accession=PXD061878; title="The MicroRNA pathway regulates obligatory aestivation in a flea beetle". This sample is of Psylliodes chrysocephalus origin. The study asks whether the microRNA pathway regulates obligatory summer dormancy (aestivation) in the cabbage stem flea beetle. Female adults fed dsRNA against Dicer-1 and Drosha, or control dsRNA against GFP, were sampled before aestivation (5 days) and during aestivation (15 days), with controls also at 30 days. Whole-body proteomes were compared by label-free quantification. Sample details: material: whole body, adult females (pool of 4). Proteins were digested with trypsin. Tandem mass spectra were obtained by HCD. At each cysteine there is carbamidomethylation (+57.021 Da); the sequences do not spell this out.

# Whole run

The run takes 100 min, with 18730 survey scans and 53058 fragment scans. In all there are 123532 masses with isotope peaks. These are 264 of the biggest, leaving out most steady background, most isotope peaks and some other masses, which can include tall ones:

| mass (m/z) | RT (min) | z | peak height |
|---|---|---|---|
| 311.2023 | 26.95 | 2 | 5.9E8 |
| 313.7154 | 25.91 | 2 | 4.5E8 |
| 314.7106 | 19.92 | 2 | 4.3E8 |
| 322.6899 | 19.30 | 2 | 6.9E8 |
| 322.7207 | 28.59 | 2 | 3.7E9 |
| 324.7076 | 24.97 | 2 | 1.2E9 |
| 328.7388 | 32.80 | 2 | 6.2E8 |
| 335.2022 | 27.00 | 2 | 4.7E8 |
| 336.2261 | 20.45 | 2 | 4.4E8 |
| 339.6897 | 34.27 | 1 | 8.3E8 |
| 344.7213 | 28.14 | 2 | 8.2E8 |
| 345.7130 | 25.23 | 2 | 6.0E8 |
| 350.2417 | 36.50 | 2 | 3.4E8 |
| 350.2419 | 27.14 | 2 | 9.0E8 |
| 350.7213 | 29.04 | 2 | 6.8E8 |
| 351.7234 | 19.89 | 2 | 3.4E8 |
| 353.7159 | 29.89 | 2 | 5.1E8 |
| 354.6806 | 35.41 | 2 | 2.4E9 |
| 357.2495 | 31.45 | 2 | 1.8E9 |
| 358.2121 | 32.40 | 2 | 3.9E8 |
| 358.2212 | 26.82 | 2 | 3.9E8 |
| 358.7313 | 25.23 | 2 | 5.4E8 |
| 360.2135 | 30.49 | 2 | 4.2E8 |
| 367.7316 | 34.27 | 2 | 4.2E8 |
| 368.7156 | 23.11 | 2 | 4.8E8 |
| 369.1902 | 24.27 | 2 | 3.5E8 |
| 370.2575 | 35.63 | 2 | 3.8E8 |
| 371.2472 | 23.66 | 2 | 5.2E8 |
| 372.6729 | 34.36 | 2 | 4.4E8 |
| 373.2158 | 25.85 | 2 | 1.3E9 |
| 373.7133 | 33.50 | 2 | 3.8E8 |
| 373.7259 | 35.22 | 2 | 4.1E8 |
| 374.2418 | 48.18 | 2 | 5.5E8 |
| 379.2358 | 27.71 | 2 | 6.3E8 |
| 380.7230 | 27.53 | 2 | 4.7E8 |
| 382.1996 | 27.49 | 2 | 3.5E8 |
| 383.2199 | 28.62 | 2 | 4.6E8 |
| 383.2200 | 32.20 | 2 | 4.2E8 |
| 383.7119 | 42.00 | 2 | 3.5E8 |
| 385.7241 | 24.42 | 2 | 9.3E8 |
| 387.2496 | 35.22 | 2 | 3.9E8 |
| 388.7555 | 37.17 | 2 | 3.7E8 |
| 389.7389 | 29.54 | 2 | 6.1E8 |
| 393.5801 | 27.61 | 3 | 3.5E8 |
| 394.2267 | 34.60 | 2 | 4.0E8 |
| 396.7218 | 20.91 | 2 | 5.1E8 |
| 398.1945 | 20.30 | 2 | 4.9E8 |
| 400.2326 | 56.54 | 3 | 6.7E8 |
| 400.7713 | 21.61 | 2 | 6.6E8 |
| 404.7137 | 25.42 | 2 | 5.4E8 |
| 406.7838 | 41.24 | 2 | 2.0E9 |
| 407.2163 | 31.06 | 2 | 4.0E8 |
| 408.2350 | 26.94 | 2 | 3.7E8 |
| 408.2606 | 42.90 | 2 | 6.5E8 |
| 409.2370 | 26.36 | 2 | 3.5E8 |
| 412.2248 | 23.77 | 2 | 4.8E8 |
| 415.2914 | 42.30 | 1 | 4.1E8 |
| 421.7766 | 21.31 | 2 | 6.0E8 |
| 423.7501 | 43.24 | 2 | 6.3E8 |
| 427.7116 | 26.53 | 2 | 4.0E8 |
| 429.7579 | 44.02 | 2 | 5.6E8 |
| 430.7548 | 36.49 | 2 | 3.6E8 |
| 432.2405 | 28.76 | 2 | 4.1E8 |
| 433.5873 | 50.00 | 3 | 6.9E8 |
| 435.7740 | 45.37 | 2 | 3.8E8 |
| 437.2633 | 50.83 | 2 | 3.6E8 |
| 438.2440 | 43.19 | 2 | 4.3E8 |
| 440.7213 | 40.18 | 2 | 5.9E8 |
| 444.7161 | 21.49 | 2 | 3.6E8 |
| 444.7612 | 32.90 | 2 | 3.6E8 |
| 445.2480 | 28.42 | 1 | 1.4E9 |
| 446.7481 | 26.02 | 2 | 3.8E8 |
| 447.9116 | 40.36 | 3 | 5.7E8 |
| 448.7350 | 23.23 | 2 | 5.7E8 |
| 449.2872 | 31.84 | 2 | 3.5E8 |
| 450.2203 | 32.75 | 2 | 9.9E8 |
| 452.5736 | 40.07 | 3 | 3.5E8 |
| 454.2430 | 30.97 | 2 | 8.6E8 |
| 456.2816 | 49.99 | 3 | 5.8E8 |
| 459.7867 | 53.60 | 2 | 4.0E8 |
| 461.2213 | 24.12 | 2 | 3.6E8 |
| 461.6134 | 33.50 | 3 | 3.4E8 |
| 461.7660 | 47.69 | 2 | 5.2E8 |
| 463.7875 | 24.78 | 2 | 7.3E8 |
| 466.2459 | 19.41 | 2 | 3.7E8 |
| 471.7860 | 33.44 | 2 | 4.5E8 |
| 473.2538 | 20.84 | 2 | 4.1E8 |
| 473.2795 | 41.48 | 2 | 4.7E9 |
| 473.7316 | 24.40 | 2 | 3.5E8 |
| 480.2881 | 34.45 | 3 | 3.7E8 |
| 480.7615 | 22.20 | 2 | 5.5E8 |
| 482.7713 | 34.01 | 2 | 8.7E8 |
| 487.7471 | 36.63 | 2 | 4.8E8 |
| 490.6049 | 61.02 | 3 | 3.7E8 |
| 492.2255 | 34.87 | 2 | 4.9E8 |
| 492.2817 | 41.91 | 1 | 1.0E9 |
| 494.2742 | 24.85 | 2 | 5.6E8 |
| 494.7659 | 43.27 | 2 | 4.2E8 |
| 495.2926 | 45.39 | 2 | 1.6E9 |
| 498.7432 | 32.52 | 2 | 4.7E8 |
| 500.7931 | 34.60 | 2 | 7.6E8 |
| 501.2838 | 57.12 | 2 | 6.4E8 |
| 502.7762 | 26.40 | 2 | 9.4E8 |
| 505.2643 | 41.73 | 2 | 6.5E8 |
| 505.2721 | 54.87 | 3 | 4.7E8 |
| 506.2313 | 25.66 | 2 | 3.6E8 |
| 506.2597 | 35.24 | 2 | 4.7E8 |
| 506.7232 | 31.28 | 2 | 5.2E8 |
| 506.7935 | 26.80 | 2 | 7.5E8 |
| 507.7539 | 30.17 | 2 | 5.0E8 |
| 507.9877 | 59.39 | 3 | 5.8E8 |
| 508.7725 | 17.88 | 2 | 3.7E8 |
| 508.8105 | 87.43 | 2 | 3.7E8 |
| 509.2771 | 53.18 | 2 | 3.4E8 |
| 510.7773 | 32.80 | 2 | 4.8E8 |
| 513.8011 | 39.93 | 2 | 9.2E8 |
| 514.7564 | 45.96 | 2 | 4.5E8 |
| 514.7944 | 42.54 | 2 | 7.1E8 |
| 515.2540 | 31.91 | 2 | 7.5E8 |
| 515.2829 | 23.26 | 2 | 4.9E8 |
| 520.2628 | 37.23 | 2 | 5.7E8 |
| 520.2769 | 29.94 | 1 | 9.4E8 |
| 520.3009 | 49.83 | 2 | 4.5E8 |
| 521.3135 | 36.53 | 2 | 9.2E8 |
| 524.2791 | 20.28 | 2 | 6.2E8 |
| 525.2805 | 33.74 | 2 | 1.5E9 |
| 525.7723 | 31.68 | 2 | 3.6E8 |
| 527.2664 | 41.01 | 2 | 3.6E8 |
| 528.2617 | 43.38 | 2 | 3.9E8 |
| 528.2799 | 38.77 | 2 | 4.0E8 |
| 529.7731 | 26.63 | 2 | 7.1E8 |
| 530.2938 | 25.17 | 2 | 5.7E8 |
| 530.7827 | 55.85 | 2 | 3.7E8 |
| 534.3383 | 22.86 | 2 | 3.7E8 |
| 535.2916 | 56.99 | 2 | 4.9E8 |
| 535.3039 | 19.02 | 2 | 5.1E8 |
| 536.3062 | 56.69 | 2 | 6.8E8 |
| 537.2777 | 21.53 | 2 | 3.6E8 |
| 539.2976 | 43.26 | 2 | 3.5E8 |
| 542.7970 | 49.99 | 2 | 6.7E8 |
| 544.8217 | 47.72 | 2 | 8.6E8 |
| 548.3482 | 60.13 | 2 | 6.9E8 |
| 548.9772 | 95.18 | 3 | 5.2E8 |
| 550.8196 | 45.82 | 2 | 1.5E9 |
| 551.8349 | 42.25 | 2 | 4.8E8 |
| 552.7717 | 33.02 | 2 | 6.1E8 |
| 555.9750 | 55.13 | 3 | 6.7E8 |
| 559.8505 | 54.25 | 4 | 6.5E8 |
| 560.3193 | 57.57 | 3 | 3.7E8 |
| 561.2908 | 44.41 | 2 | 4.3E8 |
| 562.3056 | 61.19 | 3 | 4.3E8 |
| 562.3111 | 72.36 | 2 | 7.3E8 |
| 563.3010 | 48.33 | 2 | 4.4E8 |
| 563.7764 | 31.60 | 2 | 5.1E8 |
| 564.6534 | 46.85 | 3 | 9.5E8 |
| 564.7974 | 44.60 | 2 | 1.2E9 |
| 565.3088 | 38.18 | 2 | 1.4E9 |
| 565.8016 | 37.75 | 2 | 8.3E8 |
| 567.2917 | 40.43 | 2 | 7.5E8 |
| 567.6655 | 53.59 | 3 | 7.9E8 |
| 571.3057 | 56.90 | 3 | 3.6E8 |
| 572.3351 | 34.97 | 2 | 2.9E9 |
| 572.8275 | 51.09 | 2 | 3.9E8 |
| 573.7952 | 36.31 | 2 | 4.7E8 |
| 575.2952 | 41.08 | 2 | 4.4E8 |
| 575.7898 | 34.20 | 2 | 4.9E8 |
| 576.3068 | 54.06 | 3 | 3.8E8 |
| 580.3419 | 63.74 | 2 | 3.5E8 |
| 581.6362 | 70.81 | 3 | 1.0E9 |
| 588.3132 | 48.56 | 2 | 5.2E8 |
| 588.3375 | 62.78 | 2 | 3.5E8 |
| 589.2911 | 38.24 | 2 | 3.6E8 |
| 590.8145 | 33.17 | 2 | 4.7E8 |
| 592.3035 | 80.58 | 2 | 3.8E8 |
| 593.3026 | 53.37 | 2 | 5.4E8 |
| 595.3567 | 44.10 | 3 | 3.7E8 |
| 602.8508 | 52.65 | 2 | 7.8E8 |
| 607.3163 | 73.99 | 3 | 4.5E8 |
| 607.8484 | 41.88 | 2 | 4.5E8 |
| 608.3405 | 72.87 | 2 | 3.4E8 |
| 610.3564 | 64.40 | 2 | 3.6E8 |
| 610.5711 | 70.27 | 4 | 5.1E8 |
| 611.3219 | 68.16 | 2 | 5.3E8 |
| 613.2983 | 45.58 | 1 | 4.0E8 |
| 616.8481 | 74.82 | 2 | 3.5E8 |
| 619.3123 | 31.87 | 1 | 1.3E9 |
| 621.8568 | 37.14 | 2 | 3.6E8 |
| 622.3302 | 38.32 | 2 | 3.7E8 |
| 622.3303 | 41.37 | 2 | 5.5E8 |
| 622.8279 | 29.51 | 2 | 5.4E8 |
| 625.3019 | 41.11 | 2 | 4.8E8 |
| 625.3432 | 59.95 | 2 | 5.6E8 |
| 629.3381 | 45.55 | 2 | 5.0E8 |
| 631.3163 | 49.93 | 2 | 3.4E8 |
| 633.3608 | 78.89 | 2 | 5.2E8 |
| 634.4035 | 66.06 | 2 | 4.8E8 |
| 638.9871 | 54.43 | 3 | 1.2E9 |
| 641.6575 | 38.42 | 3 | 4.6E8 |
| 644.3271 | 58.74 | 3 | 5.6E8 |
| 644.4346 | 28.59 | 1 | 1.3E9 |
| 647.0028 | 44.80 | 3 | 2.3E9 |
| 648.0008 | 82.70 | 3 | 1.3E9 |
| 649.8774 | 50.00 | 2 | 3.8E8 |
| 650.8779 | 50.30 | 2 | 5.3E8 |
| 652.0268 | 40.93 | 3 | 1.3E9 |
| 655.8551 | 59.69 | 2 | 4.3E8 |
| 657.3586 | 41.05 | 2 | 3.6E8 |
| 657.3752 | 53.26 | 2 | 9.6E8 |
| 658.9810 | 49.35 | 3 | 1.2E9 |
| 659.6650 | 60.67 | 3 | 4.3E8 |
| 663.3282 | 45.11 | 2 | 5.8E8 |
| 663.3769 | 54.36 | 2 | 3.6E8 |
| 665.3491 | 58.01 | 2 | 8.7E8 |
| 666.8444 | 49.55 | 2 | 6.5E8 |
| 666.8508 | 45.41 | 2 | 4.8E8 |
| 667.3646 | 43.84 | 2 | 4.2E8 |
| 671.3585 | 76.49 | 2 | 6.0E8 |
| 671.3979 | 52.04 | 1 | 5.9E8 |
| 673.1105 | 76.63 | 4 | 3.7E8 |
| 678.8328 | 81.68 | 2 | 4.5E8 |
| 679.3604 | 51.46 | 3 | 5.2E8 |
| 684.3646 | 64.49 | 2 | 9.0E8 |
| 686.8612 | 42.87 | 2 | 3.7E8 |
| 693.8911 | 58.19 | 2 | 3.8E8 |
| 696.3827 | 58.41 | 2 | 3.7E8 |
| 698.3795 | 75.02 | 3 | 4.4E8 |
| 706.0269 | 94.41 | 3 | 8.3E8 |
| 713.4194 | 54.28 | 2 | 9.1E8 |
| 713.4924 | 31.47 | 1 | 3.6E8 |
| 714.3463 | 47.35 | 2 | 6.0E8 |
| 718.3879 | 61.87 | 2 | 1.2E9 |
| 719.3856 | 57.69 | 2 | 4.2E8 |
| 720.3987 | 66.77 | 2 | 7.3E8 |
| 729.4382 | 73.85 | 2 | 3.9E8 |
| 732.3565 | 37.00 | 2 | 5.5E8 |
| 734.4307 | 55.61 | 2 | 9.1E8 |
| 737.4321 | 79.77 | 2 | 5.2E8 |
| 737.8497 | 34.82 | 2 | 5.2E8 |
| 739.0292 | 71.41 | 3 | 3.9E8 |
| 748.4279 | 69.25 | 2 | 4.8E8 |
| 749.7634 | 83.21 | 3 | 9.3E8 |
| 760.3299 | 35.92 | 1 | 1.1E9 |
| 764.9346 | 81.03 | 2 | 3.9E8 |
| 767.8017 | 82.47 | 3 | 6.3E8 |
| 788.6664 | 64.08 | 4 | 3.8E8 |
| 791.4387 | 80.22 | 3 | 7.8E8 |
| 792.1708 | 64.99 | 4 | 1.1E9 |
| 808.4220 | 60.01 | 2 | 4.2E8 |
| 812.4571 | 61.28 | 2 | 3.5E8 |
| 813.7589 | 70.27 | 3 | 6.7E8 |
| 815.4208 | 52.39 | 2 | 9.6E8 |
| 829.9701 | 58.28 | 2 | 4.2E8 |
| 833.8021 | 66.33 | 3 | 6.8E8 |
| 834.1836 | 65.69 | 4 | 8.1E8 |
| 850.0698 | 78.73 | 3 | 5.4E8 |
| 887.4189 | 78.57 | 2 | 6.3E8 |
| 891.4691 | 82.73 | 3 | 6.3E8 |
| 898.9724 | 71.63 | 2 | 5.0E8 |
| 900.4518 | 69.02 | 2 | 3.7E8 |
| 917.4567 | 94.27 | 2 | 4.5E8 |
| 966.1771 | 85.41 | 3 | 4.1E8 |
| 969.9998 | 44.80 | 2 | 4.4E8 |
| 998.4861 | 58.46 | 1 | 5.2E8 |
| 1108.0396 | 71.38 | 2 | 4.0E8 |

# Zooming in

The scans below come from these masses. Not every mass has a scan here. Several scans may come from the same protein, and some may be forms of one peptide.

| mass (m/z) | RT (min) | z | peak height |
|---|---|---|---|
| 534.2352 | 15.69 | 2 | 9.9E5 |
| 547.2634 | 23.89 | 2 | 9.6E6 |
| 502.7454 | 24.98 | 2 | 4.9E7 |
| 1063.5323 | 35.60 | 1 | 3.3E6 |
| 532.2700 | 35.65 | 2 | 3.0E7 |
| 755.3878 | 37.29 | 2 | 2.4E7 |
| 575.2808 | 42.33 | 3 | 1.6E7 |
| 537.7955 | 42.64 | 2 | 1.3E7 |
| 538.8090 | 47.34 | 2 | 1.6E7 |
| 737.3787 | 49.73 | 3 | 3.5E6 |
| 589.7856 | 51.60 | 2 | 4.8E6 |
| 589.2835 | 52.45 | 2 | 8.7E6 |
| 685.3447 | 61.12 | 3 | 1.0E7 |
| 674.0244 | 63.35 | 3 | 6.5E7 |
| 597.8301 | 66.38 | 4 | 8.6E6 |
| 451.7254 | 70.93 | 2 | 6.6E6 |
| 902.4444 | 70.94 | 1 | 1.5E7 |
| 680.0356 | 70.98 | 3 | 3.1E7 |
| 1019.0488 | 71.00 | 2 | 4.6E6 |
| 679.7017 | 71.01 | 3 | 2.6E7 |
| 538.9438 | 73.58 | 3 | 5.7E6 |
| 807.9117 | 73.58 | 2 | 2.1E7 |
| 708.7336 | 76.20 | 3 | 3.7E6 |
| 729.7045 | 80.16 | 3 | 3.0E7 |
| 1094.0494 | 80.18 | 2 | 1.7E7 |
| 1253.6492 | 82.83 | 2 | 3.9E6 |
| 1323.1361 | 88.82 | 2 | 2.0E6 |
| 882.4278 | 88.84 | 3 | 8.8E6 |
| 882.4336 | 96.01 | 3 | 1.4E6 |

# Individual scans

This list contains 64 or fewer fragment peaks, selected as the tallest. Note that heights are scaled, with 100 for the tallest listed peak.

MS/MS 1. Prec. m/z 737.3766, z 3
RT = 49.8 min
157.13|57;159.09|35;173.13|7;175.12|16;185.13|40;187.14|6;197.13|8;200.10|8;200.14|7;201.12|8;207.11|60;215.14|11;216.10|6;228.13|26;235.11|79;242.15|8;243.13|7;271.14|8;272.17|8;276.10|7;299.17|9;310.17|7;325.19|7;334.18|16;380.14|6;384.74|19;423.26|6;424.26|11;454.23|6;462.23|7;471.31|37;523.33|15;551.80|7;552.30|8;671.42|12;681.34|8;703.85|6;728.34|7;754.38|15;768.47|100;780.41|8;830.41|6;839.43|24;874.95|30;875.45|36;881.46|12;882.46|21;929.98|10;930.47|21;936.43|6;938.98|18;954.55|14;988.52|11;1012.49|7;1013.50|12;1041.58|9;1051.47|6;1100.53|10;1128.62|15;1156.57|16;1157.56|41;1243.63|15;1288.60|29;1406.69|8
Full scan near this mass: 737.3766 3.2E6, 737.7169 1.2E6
Putative peptide: AYVQAGLTYDSSWPSLPAKR (prob. 0.99)
Fragment annotation: 768.47 [y7], 235.11 [b2], 207.11 [a2], 471.31 [y4], 875.45 [y16 2+ isotope], 159.09 [Imm-W], 874.95 [y16 2+], 228.13 [internal VQ], 839.43 [y15 2+], 930.47 [y17-NH3 2+], 384.74 [y7 2+], 938.98 [y17 2+], 175.12 [y1], 334.18 [b3], 1128.62 [y10], 754.38 [y13 2+], 1243.63 [y11], 954.55 [y8], 671.42 [y6], 215.14 [internal LT], 988.52 [y18 2+], 929.98 [y17-H2O 2+], 1041.58 [y9], 299.17 [internal VQA], 201.12 [internal SL], 242.15 [internal AGL], 200.10 [internal QA], 197.13 [internal LT-H2O], 1406.69 [y12], 173.13 [internal SL-CO], 200.14 [internal AK], 462.23 [b4], 703.85 [y12 2+], 187.14 [internal LT-CO]

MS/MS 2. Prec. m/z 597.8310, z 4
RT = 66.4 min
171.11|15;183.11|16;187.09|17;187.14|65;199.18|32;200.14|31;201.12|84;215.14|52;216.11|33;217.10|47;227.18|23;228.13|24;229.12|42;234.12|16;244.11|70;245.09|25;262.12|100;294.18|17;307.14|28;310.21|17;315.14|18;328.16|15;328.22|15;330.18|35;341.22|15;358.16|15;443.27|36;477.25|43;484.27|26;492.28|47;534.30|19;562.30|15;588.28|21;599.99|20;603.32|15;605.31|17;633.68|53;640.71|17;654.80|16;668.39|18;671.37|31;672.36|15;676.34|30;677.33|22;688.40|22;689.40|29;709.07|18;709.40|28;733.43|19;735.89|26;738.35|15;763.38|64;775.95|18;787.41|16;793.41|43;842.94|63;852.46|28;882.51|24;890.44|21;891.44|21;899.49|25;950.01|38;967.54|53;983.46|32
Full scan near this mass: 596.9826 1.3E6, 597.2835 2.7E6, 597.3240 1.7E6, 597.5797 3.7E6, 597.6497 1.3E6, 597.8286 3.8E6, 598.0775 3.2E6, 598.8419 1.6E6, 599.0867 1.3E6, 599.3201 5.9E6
Putative peptide: unknown

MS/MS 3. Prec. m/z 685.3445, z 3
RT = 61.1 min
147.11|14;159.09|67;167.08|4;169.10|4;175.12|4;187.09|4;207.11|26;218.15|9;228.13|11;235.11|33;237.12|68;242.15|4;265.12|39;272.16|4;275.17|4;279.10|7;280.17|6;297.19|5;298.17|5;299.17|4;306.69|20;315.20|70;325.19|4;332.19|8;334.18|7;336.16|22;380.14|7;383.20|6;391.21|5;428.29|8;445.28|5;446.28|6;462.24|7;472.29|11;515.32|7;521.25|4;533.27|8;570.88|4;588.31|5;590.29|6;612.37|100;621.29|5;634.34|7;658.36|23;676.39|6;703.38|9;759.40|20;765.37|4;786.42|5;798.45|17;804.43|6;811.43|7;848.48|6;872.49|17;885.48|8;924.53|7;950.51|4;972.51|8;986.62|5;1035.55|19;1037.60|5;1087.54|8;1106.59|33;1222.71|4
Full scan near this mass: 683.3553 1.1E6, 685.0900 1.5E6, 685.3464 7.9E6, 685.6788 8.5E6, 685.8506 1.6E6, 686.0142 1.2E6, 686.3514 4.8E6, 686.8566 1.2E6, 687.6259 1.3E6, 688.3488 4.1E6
Compared with scan 1, the neutral mass is about 156.10 Da lighter. Recurring here: that scan's b2, b3 and b4. Moved by the same mass, divided by the ion's charge: scan 1's y4 to 315.20 (y3 here), y6 to 515.32 (y5 here), y7 to 612.37 (y6 here), y7 2+ to 306.69 (y6 2+ here), y8 to 798.45 (y7 here).
Putative peptide: AYVQAGLTYDSSWPSLPAK (prob. 0.99)
Fragment annotation: 612.37 [y6], 315.20 [y3], 159.09 [Imm-W], 235.11 [b2], 207.11 [a2], 306.69 [y6 2+], 798.45 [y7], 147.11 [y1], 228.13 [internal VQ], 218.15 [y2], 703.38 [b7], 428.29 [y4], 972.51 [y9], 1087.54 [y10], 533.27 [b5], 885.48 [y8], 462.24 [b4], 515.32 [y5], 334.18 [b3], 380.14 [internal TYD], 279.10 [internal YD], 804.43 [b8], 590.29 [b6], 391.21 [y7-NH3 2+], 298.17 [y3-NH3], 786.42 [b8-H2O], 297.19 [y3-H2O], 169.10 [internal PA], 299.17 [internal VQA], 272.16 [internal GLT], 242.15 [internal AGL]
Probably co-isolated: TYAYLTPDLWK (2+), giving 265.12 [b2], 336.16 [b3], 446.28 [y3], 658.36 [y5], 759.40 [y6], 872.49 [y7], 1035.55 [y8], 1106.59 [y9]

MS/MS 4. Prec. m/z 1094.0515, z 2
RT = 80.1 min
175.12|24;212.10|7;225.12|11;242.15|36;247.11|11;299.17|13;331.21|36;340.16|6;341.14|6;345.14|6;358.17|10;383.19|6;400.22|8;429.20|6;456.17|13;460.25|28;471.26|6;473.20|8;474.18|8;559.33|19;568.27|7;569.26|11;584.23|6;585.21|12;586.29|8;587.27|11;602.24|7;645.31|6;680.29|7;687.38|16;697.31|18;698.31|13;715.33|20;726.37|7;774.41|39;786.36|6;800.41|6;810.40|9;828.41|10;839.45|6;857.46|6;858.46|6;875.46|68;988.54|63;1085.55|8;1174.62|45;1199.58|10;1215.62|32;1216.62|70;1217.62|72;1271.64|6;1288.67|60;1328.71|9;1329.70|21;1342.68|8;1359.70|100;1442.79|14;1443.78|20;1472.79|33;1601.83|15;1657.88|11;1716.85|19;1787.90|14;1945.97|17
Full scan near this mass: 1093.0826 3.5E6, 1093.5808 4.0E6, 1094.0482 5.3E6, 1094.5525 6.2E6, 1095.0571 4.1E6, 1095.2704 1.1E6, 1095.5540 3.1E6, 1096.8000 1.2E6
Putative peptide: IQGTADEIANWLTSQVEGVR (prob. 0.99)
Fragment annotation: 1359.70 [y12], 875.46 [y8], 988.54 [y9], 1288.67 [y11], 1174.62 [y10], 774.41 [y7], 331.21 [y3], 242.15 [b2], 1472.79 [y13], 460.25 [y4], 175.12 [y1], 715.33 [b7], 1716.85 [y15], 697.31 [b7-H2O], 1945.97 [y18], 687.38 [y6], 1601.83 [y14], 1787.90 [y16], 299.17 [b3], 698.31 [b7-NH3], 569.26 [b6-NH3], 225.12 [b2-NH3], 828.41 [b8], 1199.58 [b11], 810.40 [b8-H2O], 400.22 [b4], 1085.55 [parent-NH3 2+], 1342.68 [y12-NH3], 568.27 [b6-H2O], 383.19 [b4-NH3], 800.41 [a8], 429.20 [internal ADEI], 345.14 [internal GTAD], 1271.64 [y11-NH3], 471.26 [b5], 858.46 [y8-H2O isotope], 857.46 [y8-H2O]

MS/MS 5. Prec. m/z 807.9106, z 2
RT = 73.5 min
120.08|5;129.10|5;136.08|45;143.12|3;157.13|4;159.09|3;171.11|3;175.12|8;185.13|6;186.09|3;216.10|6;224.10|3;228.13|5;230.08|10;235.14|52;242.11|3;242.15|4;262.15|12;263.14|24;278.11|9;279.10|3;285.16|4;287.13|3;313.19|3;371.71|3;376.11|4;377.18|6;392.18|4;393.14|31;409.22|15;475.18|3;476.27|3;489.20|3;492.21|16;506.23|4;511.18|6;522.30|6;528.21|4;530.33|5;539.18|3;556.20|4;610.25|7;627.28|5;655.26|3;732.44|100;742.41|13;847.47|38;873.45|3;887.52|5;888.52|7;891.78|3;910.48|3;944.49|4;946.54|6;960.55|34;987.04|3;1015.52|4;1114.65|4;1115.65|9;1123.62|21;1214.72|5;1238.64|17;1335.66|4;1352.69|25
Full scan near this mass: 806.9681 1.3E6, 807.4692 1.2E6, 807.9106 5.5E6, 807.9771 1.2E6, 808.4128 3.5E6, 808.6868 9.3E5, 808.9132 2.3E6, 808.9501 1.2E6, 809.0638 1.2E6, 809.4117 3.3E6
Putative peptide: VYNDYLDPLLFSR (prob. 0.99)
Fragment annotation: 732.44 [y6], 235.14 [a2], 136.08 [Imm-Y], 847.47 [y7], 960.55 [y8], 393.14 [internal YND], 1352.69 [y11], 263.14 [b2], 1123.62 [y9], 1238.64 [y10], 492.21 [b4], 409.22 [y3], 262.15 [y2], 230.08 [internal ND], 278.11 [internal YN], 175.12 [y1], 522.30 [y4], 377.18 [b3], 120.08 [Imm-F], 392.18 [internal DYL], 506.23 [internal NDYL], 556.20 [internal YNDY], 1335.66 [b11-H2O], 279.10 [internal DY], 475.18 [b4-NH3]

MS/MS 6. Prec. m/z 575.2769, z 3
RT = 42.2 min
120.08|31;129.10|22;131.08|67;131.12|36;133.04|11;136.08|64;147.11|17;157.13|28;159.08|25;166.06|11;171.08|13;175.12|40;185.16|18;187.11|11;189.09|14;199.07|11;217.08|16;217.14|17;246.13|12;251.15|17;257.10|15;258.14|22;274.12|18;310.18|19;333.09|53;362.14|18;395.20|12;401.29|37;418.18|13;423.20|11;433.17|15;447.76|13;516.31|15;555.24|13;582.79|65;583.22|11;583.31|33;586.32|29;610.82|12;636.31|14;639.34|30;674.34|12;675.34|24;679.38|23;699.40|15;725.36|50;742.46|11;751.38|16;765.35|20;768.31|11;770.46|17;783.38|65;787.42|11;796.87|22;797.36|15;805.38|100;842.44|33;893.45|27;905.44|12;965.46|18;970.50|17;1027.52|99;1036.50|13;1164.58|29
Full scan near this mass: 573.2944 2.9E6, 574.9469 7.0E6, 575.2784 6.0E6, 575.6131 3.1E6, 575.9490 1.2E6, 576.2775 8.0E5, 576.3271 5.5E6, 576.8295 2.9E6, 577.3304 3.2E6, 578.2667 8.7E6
Putative peptide: SASEEDLVKEFEGQR (prob. 0.98)
Fragment annotation: 131.08 [a2], 783.38 [y13 2+], 175.12 [y1], 120.08 [Imm-F], 893.45 [y7], 159.08 [b2], 675.34 [y11 2+], 765.35 [y6], 636.31 [y5], 610.82 [y10 2+]
Probably co-isolated: ICGDIHGQYYDLLR (3+), giving 274.12 [b2], 401.29 [y3], 516.31 [y4], 679.38 [y5], 842.44 [y6], 970.50 [y7], 1027.52 [y8], 1164.58 [y9]

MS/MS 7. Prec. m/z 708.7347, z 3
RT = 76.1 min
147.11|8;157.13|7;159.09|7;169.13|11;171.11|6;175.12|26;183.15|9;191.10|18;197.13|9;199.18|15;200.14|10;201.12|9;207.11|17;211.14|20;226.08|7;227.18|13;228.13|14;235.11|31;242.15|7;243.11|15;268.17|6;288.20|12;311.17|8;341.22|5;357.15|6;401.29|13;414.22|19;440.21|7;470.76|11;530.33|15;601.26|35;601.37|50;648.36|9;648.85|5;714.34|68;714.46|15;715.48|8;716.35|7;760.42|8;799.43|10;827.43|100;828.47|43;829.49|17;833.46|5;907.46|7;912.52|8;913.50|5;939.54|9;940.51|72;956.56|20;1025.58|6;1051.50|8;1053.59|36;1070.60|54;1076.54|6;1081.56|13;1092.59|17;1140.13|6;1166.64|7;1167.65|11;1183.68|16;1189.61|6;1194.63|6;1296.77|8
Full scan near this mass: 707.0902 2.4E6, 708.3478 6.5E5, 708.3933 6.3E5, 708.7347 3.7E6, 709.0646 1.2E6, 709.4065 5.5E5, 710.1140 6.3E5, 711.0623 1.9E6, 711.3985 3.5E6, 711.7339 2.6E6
Putative peptide: RDDVDIILINQNIAEIIR isolated at M+1 (prob. 0.99)
Fragment annotation: 827.43 [b7], 940.51 [b8], 714.34 [b6], 1070.60 [y9], 601.37 [y5], 1053.59 [b9], 601.26 [b5], 235.11 [b4-NH3 2+], 175.12 [y1], 956.56 [y8], 414.22 [b7 2+], 1183.68 [y10], 243.11 [internal NQ], 199.18 [internal II-CO], 714.46 [y6], 530.33 [y4], 228.13 [internal IN], 401.29 [y3], 227.18 [internal II], 288.20 [y2], 1167.65 [b10], 470.76 [b8 2+], 799.43 [a7], 200.14 [internal IN-CO], 648.36 [b11 2+], 939.54 [y8-NH3], 912.52 [a8], 1296.77 [y11], 1166.64 [y10-NH3], 357.15 [internal NQN], 341.22 [internal LIN]

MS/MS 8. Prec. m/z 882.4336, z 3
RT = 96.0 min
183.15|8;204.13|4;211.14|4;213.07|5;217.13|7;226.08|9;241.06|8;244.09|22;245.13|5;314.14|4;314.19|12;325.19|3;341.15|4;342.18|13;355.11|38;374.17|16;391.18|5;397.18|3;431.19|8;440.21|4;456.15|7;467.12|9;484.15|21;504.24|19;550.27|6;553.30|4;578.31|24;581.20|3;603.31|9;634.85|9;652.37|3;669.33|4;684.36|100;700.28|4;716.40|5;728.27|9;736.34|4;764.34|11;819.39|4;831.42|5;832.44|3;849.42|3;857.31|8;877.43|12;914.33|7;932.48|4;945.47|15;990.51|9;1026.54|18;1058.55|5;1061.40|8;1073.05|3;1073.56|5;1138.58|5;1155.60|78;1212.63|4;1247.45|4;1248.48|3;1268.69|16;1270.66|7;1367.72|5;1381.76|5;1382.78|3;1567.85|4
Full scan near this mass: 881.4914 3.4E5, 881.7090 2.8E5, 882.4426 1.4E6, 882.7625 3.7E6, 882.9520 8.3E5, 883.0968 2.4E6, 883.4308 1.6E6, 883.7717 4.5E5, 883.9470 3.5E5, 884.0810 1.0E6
Putative peptide: CPNEPFEGFWILPINDLVGNEGK (prob. 0.90)
Fragment annotation: 1155.60 [y11], 355.11 [b3-NH3], 578.31 [y11 2+], 244.09 [internal NE], 484.15 [b4-NH3], 504.24 [y5], 1268.69 [y12], 374.17 [internal EPF], 945.47 [y9], 764.34 [internal PFEGFW], 603.31 [y6], 226.08 [internal NE-H2O], 634.85 [y12 2+], 728.27 [b6-NH3], 431.19 [internal PFEG], 857.31 [b7-NH3], 1061.40 [b9-NH3], 183.15 [internal LP-CO], 217.13 [internal PF-CO], 914.33 [b8-NH3], 716.40 [y7], 245.13 [internal PF], 1058.55 [y10], 391.18 [internal GFW], 1381.76 [y13], 831.42 [y8], 1138.58 [y11-NH3], 1567.85 [y14], 211.14 [internal LP], 341.15 [internal PNE], 553.30 [internal PINDL], 204.13 [y2], 652.37 [internal PINDLV], 1073.05 [y19 2+], 325.19 [internal PIN], 581.20 [b5-NH3]

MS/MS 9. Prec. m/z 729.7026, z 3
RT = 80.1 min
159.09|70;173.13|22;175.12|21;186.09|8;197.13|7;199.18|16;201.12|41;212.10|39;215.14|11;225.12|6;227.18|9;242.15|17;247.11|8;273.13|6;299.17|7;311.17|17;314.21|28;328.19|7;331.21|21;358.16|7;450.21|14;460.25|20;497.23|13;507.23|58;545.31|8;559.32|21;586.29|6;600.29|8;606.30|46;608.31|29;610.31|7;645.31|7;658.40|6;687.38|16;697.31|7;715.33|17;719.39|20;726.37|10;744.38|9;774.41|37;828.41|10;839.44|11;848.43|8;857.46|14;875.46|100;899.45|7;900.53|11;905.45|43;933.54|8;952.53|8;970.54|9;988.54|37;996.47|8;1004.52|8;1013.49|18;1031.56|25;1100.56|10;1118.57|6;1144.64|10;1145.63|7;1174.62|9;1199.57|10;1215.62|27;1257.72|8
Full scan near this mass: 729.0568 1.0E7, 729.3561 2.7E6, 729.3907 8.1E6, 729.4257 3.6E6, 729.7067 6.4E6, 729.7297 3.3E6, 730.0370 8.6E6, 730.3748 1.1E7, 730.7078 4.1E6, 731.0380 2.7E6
Same neutral mass as scan 4, in a different charge state and at about the same time. Recurring here: that scan's y1, y3, y4, y6, y7, y8, y9 and y10.
Putative peptide: IQGTADEIANWLTSQVEGVR (prob. 0.90)
Fragment annotation: 875.46 [y8], 159.09 [Imm-W], 774.41 [y7], 988.54 [y9], 331.21 [y3], 559.32 [y5], 175.12 [y1], 460.25 [y4], 1013.49 [b10], 242.15 [b2], 715.33 [b7], 687.38 [y6], 215.14 [internal LT], 828.41 [b8], 1199.57 [b11], 1174.62 [y10], 996.47 [b10-NH3], 186.09 [internal QG], 197.13 [internal LT-H2O], 697.31 [b7-H2O], 899.45 [b9], 299.17 [b3], 225.12 [b2-NH3]
Probably co-isolated: TVLIMELINNVAK (2+), giving 201.12 [b2], 314.21 [b3], 545.31 [y5], 1031.56 [y9], 1144.64 [y10], 1257.72 [y11]

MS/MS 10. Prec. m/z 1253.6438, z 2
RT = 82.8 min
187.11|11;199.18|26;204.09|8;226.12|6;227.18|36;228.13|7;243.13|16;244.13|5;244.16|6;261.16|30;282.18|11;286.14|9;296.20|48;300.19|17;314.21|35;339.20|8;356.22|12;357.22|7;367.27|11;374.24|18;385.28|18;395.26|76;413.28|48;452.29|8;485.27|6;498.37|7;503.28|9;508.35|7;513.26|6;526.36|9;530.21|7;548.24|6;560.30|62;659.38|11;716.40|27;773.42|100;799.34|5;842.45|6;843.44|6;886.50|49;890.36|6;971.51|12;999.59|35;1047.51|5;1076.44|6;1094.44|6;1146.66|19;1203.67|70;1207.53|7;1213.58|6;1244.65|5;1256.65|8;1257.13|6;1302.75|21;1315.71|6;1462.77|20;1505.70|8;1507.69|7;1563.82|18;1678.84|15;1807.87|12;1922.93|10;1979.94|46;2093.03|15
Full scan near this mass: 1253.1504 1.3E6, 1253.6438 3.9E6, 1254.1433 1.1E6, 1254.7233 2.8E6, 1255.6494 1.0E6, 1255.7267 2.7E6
Putative peptide: LISVIGDEDTCVGFLLGGVGEINK isolated at M+1 (prob. 0.99)
Fragment annotation: 773.42 [y8], 395.26 [b4-H2O], 1203.67 [y12], 560.30 [y5], 886.50 [y9], 296.20 [b3-H2O], 413.28 [b4], 1979.94 [y19], 227.18 [b2], 314.21 [b3], 999.59 [y10], 261.16 [y2], 716.40 [y7], 199.18 [a2], 1302.75 [y13], 1462.77 [y14], 1146.66 [y11], 1563.82 [y15], 374.24 [y3], 385.28 [a4], 300.19 [internal ISV], 243.13 [internal EI], 1678.84 [y16], 2093.03 [y20], 659.38 [y6], 282.18 [internal ISV-H2O], 187.11 [internal SV], 1922.93 [y18], 526.36 [b5], 286.14 [internal IGD], 503.28 [y4], 498.37 [a5], 228.13 [internal IN], 508.35 [b5-H2O], 357.22 [y3-NH3], 485.27 [y4-H2O], 244.13 [y2-NH3], 1244.65 [parent-NH3 2+]

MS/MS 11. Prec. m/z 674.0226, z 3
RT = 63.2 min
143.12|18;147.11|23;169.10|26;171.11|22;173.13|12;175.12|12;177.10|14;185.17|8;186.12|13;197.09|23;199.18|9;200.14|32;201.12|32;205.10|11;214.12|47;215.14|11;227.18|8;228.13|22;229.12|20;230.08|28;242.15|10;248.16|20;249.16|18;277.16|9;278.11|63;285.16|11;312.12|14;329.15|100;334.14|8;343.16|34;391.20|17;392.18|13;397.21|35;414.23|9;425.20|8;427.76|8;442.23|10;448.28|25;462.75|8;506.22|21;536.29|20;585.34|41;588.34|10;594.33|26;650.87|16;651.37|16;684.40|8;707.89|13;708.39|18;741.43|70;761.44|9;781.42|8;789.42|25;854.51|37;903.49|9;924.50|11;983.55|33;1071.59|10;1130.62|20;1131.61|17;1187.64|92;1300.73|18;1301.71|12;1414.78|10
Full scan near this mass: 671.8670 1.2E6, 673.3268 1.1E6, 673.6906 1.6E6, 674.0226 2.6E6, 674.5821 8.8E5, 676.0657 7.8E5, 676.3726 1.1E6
Putative peptide: VNDLYNIGFEIGVHSITK isolated at M+1 (prob. 0.99)
Fragment annotation: 329.15 [b3], 1187.64 [y11], 741.43 [y7], 278.11 [internal YN], 214.12 [b2], 585.34 [y5], 854.51 [y8], 343.16 [internal NDL], 983.55 [y9], 200.14 [internal NI-CO], 201.12 [internal SI], 230.08 [internal ND], 594.33 [y11 2+], 448.28 [y4], 789.42 [y14 2+], 197.09 [b2-NH3], 147.11 [y1], 171.11 [internal IG], 228.13 [internal NI], 506.22 [internal NDLY], 229.12 [internal DL], 248.16 [y2], 1130.62 [y10], 708.39 [y13 2+ isotope], 143.12 [internal IG-CO], 1300.73 [y12], 249.16 [internal LY-CO], 391.20 [internal LYN], 651.37 [y12 2+ isotope], 650.87 [y12 2+], 177.10 [internal GF-CO], 312.12 [b3-NH3], 392.18 [internal DLY], 707.89 [y13 2+], 186.12 [a2], 173.13 [internal SI-CO], 205.10 [internal GF], 215.14 [internal IT], 285.16 [internal NIG], 1414.78 [y13], 442.23 [b4], 277.16 [internal LY], 414.23 [a4], 684.40 [y6], 334.14 [internal GFE], 425.20 [b4-NH3], 427.76 [y8 2+]

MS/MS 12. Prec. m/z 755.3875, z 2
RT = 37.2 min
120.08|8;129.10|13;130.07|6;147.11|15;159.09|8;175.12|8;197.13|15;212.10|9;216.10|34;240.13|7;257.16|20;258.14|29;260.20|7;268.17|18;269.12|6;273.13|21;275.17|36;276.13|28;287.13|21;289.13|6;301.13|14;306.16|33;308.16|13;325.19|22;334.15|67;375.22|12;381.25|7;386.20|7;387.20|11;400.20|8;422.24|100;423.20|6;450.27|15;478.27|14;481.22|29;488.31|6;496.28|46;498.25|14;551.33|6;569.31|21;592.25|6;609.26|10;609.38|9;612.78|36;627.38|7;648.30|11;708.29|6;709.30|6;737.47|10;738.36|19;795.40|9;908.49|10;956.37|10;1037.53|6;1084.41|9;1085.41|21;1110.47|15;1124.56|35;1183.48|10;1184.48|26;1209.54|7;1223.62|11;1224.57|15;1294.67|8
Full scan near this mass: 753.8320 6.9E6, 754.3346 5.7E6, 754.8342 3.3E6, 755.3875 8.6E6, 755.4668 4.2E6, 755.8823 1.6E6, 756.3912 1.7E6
Putative peptide: NTAVSEIEDTFKR (prob. 0.90)
Fragment annotation: 1124.56 [y9], 216.10 [b2], 287.13 [b3], 1223.62 [y10], 908.49 [y7], 795.40 [y6], 1294.67 [y11], 175.12 [y1], 120.08 [Imm-F], 386.20 [b4], 269.12 [b3-H2O], 1037.53 [y8], 551.33 [y4]

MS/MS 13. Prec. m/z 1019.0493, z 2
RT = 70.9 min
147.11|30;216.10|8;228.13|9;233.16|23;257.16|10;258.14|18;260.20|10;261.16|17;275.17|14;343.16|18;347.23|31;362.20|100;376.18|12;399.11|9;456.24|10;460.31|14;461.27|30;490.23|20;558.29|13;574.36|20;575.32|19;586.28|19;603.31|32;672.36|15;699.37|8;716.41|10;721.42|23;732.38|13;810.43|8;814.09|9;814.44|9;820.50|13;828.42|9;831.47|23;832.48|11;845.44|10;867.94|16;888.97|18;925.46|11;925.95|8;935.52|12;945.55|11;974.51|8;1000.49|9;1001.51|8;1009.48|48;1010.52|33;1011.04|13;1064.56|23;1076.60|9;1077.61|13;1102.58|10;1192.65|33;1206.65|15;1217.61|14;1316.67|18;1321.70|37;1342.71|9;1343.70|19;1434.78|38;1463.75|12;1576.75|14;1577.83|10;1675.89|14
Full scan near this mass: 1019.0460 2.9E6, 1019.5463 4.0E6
Putative peptide: FLDNLLEKEDVFLVSQK (prob. 0.99)
Fragment annotation: 362.20 [y3], 1434.78 [y12], 1321.70 [y11], 1010.52 [parent-NH3 2+], 1192.65 [y10], 603.31 [b5], 147.11 [y1], 461.27 [y4], 1064.56 [y9], 831.47 [y14 2+], 233.16 [a2], 721.42 [y6], 574.36 [y5], 490.23 [b4], 575.32 [a5], 586.28 [b5-NH3], 1316.67 [b11], 888.97 [y15 2+], 258.14 [y2-NH3], 343.16 [internal LDN], 261.16 [b2], 1217.61 [b10], 1675.89 [b14], 275.17 [y2], 820.50 [y7], 732.38 [b12 2+], 376.18 [b3], 935.52 [y8], 1463.75 [b12], 845.44 [b7], 1102.58 [b9], 257.16 [y2-H2O], 456.24 [internal LDNL], 716.41 [b6], 828.42 [b7-NH3], 228.13 [internal NL], 216.10 [internal SQ], 699.37 [b6-NH3]

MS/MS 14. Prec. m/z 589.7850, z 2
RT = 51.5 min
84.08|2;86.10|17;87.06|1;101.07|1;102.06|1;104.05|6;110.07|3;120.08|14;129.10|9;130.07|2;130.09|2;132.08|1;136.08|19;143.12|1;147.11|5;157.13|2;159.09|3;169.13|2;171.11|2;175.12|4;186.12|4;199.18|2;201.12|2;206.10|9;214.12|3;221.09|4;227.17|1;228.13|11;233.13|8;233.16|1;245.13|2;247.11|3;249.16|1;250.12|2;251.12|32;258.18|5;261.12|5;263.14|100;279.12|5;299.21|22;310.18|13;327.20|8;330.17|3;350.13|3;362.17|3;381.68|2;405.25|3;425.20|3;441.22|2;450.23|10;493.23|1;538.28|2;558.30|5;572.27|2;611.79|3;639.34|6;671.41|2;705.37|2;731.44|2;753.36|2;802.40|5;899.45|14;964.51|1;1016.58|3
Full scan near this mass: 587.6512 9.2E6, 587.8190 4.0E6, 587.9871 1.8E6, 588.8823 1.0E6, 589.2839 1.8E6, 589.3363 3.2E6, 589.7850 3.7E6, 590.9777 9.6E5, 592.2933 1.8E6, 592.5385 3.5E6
Putative peptide: MFPYTLDYK isolated at M+1 (prob. 0.99)
Fragment annotation: 251.12 [a2], 136.08 [Imm-Y], 86.10 [Imm-L/I], 899.45 [y7], 120.08 [Imm-F], 310.18 [y2], 450.23 [y7 2+], 129.10 [y1-H2O], 104.05 [Imm-M], 639.34 [y5], 802.40 [y6], 147.11 [y1], 279.12 [b2], 362.17 [internal PYT], 330.17 [internal TLD], 425.20 [y3], 538.28 [y4], 84.08 [Imm-K-NH3], 130.09 [y1-NH3], 441.22 [y7-H2O 2+], 753.36 [b6], 493.23 [internal YTLD]

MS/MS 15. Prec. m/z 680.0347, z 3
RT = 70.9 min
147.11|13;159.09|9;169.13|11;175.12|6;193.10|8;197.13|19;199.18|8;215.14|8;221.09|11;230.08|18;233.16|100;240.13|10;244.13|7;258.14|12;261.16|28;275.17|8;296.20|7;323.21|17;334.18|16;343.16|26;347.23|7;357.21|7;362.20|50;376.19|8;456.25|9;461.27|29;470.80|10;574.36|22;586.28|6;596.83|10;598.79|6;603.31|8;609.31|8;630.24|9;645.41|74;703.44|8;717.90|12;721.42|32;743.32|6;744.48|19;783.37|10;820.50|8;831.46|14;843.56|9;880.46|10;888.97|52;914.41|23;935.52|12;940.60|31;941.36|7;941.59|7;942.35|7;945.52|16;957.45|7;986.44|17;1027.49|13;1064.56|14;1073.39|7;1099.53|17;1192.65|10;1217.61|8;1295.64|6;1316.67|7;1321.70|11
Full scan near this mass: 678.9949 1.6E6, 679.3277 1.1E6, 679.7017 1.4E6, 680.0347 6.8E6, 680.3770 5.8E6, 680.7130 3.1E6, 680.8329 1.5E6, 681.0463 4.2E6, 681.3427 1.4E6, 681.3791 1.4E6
Putative peptide: FLDNLLEKEDVFLVSQK isolated at M+1 (prob. 0.99)
Fragment annotation: 233.16 [a2], 888.97 [y15 2+], 362.20 [y3], 721.42 [y6], 461.27 [y4], 261.16 [b2], 343.16 [internal LDN], 574.36 [y5], 230.08 [internal DN], 945.52 [y16 2+], 1064.56 [y9], 831.46 [y14 2+], 147.11 [y1], 935.52 [y8], 717.90 [y12 2+], 258.14 [y2-NH3], 1321.70 [y11], 1192.65 [y10], 880.46 [y15-NH3 2+], 596.83 [y10 2+], 456.25 [internal LDNL], 1217.61 [b10], 820.50 [y7], 376.19 [b3], 603.31 [b5], 275.17 [y2], 609.31 [b10 2+], 1316.67 [b11], 586.28 [b5-NH3]

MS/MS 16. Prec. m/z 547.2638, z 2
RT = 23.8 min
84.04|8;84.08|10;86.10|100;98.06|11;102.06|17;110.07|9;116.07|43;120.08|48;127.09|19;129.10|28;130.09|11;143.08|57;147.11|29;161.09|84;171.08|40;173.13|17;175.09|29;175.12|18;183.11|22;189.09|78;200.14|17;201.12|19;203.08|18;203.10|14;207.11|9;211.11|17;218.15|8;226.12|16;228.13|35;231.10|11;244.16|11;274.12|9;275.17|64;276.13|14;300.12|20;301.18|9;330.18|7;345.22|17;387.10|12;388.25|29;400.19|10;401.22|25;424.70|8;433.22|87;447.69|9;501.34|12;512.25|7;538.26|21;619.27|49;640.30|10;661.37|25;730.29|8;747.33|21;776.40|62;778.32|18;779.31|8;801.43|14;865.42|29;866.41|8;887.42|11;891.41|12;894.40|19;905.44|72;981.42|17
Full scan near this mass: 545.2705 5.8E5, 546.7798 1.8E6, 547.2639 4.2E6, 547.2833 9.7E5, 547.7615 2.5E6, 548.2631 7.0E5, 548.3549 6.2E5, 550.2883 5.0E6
Putative peptide: STEDCLLGAK (prob. 0.99)
Fragment annotation: 86.10 [Imm-L/I], 161.09 [a2], 189.09 [b2], 905.44 [y8], 275.17 [y3], 776.40 [y7], 171.08 [b2-H2O], 147.11 [y1], 388.25 [y4], 129.10 [y1-H2O], 661.37 [y6], 538.26 [parent-H2O 2+], 300.12 [b3-H2O], 201.12 [y2-NH3], 200.14 [y2-H2O], 102.06 [Imm-E], 501.34 [y5], 887.42 [y8-H2O], 130.09 [y1-NH3], 231.10 [internal TE], 84.08 [Imm-K-NH3], 218.15 [y2], 84.04 [Imm-E-H2O]

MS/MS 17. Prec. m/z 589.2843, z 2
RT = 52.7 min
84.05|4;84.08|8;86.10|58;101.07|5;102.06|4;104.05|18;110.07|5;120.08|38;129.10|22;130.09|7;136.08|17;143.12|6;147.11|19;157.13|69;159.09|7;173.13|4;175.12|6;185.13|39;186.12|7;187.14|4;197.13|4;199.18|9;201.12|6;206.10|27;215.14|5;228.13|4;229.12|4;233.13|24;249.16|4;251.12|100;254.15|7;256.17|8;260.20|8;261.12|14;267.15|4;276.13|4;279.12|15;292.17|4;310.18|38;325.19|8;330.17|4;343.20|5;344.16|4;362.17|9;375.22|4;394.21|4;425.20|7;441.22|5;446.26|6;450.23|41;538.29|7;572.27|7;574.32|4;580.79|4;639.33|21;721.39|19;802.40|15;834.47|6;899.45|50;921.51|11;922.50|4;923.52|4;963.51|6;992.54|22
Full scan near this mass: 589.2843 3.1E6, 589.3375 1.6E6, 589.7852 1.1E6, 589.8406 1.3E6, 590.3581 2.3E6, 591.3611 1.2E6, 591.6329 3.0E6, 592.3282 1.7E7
Putative peptide: MFPYTLDYK (prob. 0.99)
Fragment annotation: 251.12 [a2], 86.10 [Imm-L/I], 899.45 [y7], 450.23 [y7 2+], 120.08 [Imm-F], 310.18 [y2], 233.13 [internal PY-CO], 129.10 [y1-H2O], 639.33 [y5], 147.11 [y1], 104.05 [Imm-M], 136.08 [Imm-Y], 279.12 [b2], 802.40 [y6], 261.12 [internal PY], 362.17 [internal PYT], 84.08 [Imm-K-NH3], 425.20 [y3], 130.09 [y1-NH3], 538.29 [y4], 201.12 [internal LD-CO], 441.22 [y7-H2O 2+], 215.14 [internal TL], 330.17 [internal TLD], 197.13 [internal TL-H2O], 344.16 [internal PYT-H2O], 187.14 [internal TL-CO], 229.12 [internal LD], 292.17 [y2-H2O]
Probably co-isolated: AIASLFQADLK (2+), giving 185.13 [b2], 256.17 [b3], 260.20 [y2], 343.20 [b4], 375.22 [y3], 446.26 [y4], 574.32 [y5], 721.39 [y6], 834.47 [y7], 921.51 [y8], 992.54 [y9]

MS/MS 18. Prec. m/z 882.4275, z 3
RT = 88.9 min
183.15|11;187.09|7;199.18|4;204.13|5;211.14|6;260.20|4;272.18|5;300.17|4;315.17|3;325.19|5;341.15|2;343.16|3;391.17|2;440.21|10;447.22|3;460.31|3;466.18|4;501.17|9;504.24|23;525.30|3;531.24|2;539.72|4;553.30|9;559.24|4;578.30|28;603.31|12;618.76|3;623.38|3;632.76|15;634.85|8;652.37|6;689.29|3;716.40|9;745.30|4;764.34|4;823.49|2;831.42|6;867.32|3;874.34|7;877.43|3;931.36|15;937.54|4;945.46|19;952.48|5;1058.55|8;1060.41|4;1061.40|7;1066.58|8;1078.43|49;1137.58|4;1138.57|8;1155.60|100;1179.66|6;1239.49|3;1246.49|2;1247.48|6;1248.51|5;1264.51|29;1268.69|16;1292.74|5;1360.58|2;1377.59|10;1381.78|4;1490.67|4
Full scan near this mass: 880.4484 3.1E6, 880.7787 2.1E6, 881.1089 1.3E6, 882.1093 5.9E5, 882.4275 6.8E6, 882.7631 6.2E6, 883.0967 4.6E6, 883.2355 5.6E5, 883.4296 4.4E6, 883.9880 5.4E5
Same precursor as scan 8, but 7 min earlier. Shared peaks include scan 8's y8, y9, y10, y11, y11 2+, y12, y12 2+ and y13.
Putative peptide: CPNEPFEGFWILPINDLVGNEGK (prob. 0.98)
Fragment annotation: 1155.60 [y11], 1078.43 [b9], 1264.51 [b10], 578.30 [y11 2+], 504.24 [y5], 945.46 [y9], 1268.69 [y12], 931.36 [b8], 603.31 [y6], 183.15 [internal LP-CO], 1377.59 [b11], 440.21 [internal PIND], 553.30 [internal PINDL], 501.17 [b4], 716.40 [y7], 634.85 [y12 2+], 1138.57 [y11-NH3], 1058.55 [y10], 874.34 [b7], 1061.40 [b9-NH3], 831.42 [y8], 652.37 [internal PINDLV], 211.14 [internal LP], 1247.48 [b10-NH3], 325.19 [internal PIN], 272.18 [internal WI-CO], 204.13 [y2], 1381.78 [y13], 764.34 [internal PFEGFW], 300.17 [internal WI], 1137.58 [y20 2+], 745.30 [b6], 1490.67 [b12], 343.16 [internal IND], 447.22 [y4], 315.17 [y3-H2O], 391.17 [internal GFW], 1246.49 [b10-H2O], 1360.58 [b11-NH3], 341.15 [internal PNE]

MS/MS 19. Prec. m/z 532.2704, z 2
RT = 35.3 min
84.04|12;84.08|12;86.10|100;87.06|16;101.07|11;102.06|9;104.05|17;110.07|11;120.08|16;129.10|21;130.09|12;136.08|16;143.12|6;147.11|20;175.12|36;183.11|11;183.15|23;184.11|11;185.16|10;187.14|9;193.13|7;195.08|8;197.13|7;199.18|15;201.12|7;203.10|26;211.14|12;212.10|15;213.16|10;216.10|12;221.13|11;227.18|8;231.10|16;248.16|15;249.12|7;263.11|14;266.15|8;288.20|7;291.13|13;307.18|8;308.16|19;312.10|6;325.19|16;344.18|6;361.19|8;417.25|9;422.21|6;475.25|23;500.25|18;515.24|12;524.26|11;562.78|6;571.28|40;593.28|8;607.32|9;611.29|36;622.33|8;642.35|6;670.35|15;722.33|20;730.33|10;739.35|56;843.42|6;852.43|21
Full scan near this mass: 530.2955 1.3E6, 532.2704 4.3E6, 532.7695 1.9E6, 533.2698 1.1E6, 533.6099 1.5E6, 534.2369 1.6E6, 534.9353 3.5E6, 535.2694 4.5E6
Putative peptide: NPLQSYWR (prob. 0.99)
Fragment annotation: 86.10 [Imm-L/I], 739.35 [y5], 175.12 [y1], 611.29 [y4], 183.15 [internal PL-CO], 475.25 [y7 2+], 852.43 [y6], 722.33 [y5-NH3], 308.16 [b3-NH3], 136.08 [Imm-Y], 87.06 [a1], 325.19 [b3], 212.10 [b2], 84.04 [Imm-Q-NH3], 216.10 [internal QS], 211.14 [internal PL], 101.07 [Imm-Q], 184.11 [a2], 524.26 [y3], 307.18 [b3-H2O], 361.19 [y2], 593.28 [y4-H2O], 195.08 [b2-NH3]

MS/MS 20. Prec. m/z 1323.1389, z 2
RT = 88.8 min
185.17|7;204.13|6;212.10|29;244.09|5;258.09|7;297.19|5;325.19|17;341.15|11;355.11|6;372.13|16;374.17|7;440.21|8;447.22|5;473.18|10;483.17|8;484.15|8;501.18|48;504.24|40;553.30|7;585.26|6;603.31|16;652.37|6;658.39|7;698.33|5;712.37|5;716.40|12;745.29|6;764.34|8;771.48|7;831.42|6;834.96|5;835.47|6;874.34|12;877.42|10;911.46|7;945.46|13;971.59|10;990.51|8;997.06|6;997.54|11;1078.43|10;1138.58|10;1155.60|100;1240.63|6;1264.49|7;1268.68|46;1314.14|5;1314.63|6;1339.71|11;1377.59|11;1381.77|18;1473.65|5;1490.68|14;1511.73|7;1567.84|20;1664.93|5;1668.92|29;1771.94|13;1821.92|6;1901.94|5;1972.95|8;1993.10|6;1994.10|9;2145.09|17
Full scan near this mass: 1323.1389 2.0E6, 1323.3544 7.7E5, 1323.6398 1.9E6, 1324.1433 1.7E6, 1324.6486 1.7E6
The same neutral mass as scan 18, in a different charge state and at about the same time. Recurring here: scan 18's y5, y6, y7, y8, y9, y11, y12 and y13.
Putative peptide: CPNEPFEGFWILPINDLVGNEGK (prob. 0.99)
Fragment annotation: 1155.60 [y11], 501.18 [b4], 1268.68 [y12], 504.24 [y5], 212.10 [internal PN], 1567.84 [y14], 1381.77 [y13], 2145.09 [y19], 325.19 [internal PIN], 372.13 [b3], 603.31 [y6], 1490.68 [b12], 945.46 [y9], 1771.94 [y16], 874.34 [b7], 716.40 [y7], 341.15 [internal PNE], 1377.59 [b11], 1138.58 [y11-NH3], 1078.43 [b9], 473.18 [a4], 440.21 [internal PIND], 764.34 [internal PFEGFW], 483.17 [b4-H2O], 484.15 [b4-NH3], 258.09 [b2], 374.17 [internal EPF], 553.30 [internal PINDL], 1314.63 [parent-NH3 2+], 831.42 [y8], 355.11 [b3-NH3], 204.13 [y2], 652.37 [internal PINDLV], 745.29 [b6], 1314.14 [parent-H2O 2+], 1473.65 [b12-NH3], 244.09 [internal NE], 447.22 [y4]

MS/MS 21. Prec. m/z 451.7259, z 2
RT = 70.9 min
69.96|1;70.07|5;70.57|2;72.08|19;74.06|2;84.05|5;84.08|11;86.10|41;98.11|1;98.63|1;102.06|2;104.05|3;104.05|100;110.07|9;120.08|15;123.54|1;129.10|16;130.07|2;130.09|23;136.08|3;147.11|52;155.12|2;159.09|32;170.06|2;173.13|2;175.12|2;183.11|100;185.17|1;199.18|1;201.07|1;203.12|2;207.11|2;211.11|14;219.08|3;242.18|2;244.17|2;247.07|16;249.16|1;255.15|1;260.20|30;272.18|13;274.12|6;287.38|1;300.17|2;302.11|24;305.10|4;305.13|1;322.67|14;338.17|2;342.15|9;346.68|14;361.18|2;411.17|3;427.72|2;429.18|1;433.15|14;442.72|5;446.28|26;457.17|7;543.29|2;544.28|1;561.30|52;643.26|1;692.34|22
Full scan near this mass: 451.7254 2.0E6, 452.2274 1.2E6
Putative peptide: [Gln->pyro-Glu]-QVMDWIK (prob. 0.99)
Fragment annotation: 104.05 [Imm-M], 183.11 [a2], 561.30 [y4], 147.11 [y1], 86.10 [Imm-L/I], 159.09 [Imm-W], 260.20 [y2], 446.28 [y3], 302.11 [internal DW], 130.09 [y1-NH3], 692.34 [y5], 72.08 [Imm-V], 247.07 [internal MD], 129.10 [y1-H2O], 346.68 [y5 2+], 211.11 [b2], 433.15 [internal MDW], 272.18 [internal WI-CO], 84.08 [Imm-K-NH3], 342.15 [b3], 457.17 [b4], 274.12 [internal DW-CO], 84.05 [a1], 442.72 [parent-H2O 2+], 219.08 [internal MD-CO], 300.17 [internal WI], 543.29 [y4-H2O], 242.18 [y2-H2O], 643.26 [b5]

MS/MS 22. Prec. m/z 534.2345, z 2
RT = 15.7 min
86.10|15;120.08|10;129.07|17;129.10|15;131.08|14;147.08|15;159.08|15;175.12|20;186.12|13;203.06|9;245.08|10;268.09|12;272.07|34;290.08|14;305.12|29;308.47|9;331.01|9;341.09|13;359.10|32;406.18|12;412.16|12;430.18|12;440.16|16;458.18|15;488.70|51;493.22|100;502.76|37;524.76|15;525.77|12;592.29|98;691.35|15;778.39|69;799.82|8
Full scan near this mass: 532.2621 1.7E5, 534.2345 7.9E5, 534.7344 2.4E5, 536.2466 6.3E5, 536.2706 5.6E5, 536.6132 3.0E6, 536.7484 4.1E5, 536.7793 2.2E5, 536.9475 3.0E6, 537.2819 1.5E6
Putative peptide: ECSVVSACR (prob. 0.99)
Fragment annotation: 493.22 [y4], 592.29 [y5], 778.39 [y7], 272.07 [b2-H2O], 359.10 [b3-H2O], 175.12 [y1], 691.35 [y6], 159.08 [internal SA], 458.18 [b4-H2O], 131.08 [internal SA-CO], 290.08 [b2], 406.18 [y3]

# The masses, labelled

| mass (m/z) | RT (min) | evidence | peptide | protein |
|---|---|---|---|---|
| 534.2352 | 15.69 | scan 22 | ECSVVSACR | NodB homology domain-containing protein (A0A9P0G6C4) |
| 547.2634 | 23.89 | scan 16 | STEDCLLGAK | NodB homology domain-containing protein (A0A9P0G6C4) |
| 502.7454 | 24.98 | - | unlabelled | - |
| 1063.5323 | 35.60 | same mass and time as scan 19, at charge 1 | NPLQSYWR | NodB homology domain-containing protein (A0A9P0G6C4) |
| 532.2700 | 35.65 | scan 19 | NPLQSYWR | NodB homology domain-containing protein (A0A9P0G6C4) |
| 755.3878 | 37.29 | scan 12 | NTAVSEIEDTFKR | V-type proton ATPase subunit F (A0A9P0G843) |
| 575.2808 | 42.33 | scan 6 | SASEEDLVKEFEGQR | NodB homology domain-containing protein (A0A9P0G6C4) |
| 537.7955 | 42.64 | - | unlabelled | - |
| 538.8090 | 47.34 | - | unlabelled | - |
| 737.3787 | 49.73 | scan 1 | AYVQAGLTYDSSWPSLPAKR | NodB homology domain-containing protein (A0A9P0G6C4) |
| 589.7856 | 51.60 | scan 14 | MFPYTLDYK isolated at M+1 | NodB homology domain-containing protein (A0A9P0G6C4) |
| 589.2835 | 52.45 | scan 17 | MFPYTLDYK | NodB homology domain-containing protein (A0A9P0G6C4) |
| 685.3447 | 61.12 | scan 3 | AYVQAGLTYDSSWPSLPAK | NodB homology domain-containing protein (A0A9P0G6C4) |
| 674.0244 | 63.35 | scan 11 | VNDLYNIGFEIGVHSITK isolated at M+1 | NodB homology domain-containing protein (A0A9P0G6C4) |
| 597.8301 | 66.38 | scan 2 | unlabelled | - |
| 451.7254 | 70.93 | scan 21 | [Gln->pyro-Glu]-QVMDWIK | NodB homology domain-containing protein (A0A9P0G6C4) |
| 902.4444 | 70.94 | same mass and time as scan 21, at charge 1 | [Gln->pyro-Glu]-QVMDWIK | NodB homology domain-containing protein (A0A9P0G6C4) |
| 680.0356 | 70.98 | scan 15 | FLDNLLEKEDVFLVSQK isolated at M+1 | NodB homology domain-containing protein (A0A9P0G6C4) |
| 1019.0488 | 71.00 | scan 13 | FLDNLLEKEDVFLVSQK | NodB homology domain-containing protein (A0A9P0G6C4) |
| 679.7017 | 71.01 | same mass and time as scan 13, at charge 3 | FLDNLLEKEDVFLVSQK | NodB homology domain-containing protein (A0A9P0G6C4) |
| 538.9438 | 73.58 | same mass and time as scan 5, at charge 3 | VYNDYLDPLLFSR | NodB homology domain-containing protein (A0A9P0G6C4) |
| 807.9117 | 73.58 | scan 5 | VYNDYLDPLLFSR | NodB homology domain-containing protein (A0A9P0G6C4) |
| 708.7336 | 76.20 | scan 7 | RDDVDIILINQNIAEIIR isolated at M+1 | V-type proton ATPase subunit F (A0A9P0G843) |
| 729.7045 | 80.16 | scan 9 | IQGTADEIANWLTSQVEGVR | NodB homology domain-containing protein (A0A9P0G6C4) |
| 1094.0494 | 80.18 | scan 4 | IQGTADEIANWLTSQVEGVR | NodB homology domain-containing protein (A0A9P0G6C4) |
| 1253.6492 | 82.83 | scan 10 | LISVIGDEDTCVGFLLGGVGEINK isolated at M+1 | V-type proton ATPase subunit F (A0A9P0G843) |
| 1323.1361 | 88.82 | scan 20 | CPNEPFEGFWILPINDLVGNEGK | NodB homology domain-containing protein (A0A9P0G6C4) |
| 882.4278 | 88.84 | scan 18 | CPNEPFEGFWILPINDLVGNEGK | NodB homology domain-containing protein (A0A9P0G6C4) |
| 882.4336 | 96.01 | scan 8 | CPNEPFEGFWILPINDLVGNEGK | NodB homology domain-containing protein (A0A9P0G6C4) |

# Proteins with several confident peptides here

- Scans 1, 3, 4, 5, 6, 8, 9, 11, 13, 14, 15, 16, 17, 18, 19, 20, 21 and 22: 13 peptides of NodB homology domain-containing protein (PSYICH_LOCUS761, A0A9P0G6C4). These scans cover residues 66-78, 102-142, 174-264 and 293-316 of its 371 residues.
- Scans 7, 10 and 12: 3 peptides of V-type proton ATPase subunit F (PSYICH_LOCUS2141, A0A9P0G843). These scans cover residues 11-34, 46-58 and 62-79 of its 122 residues.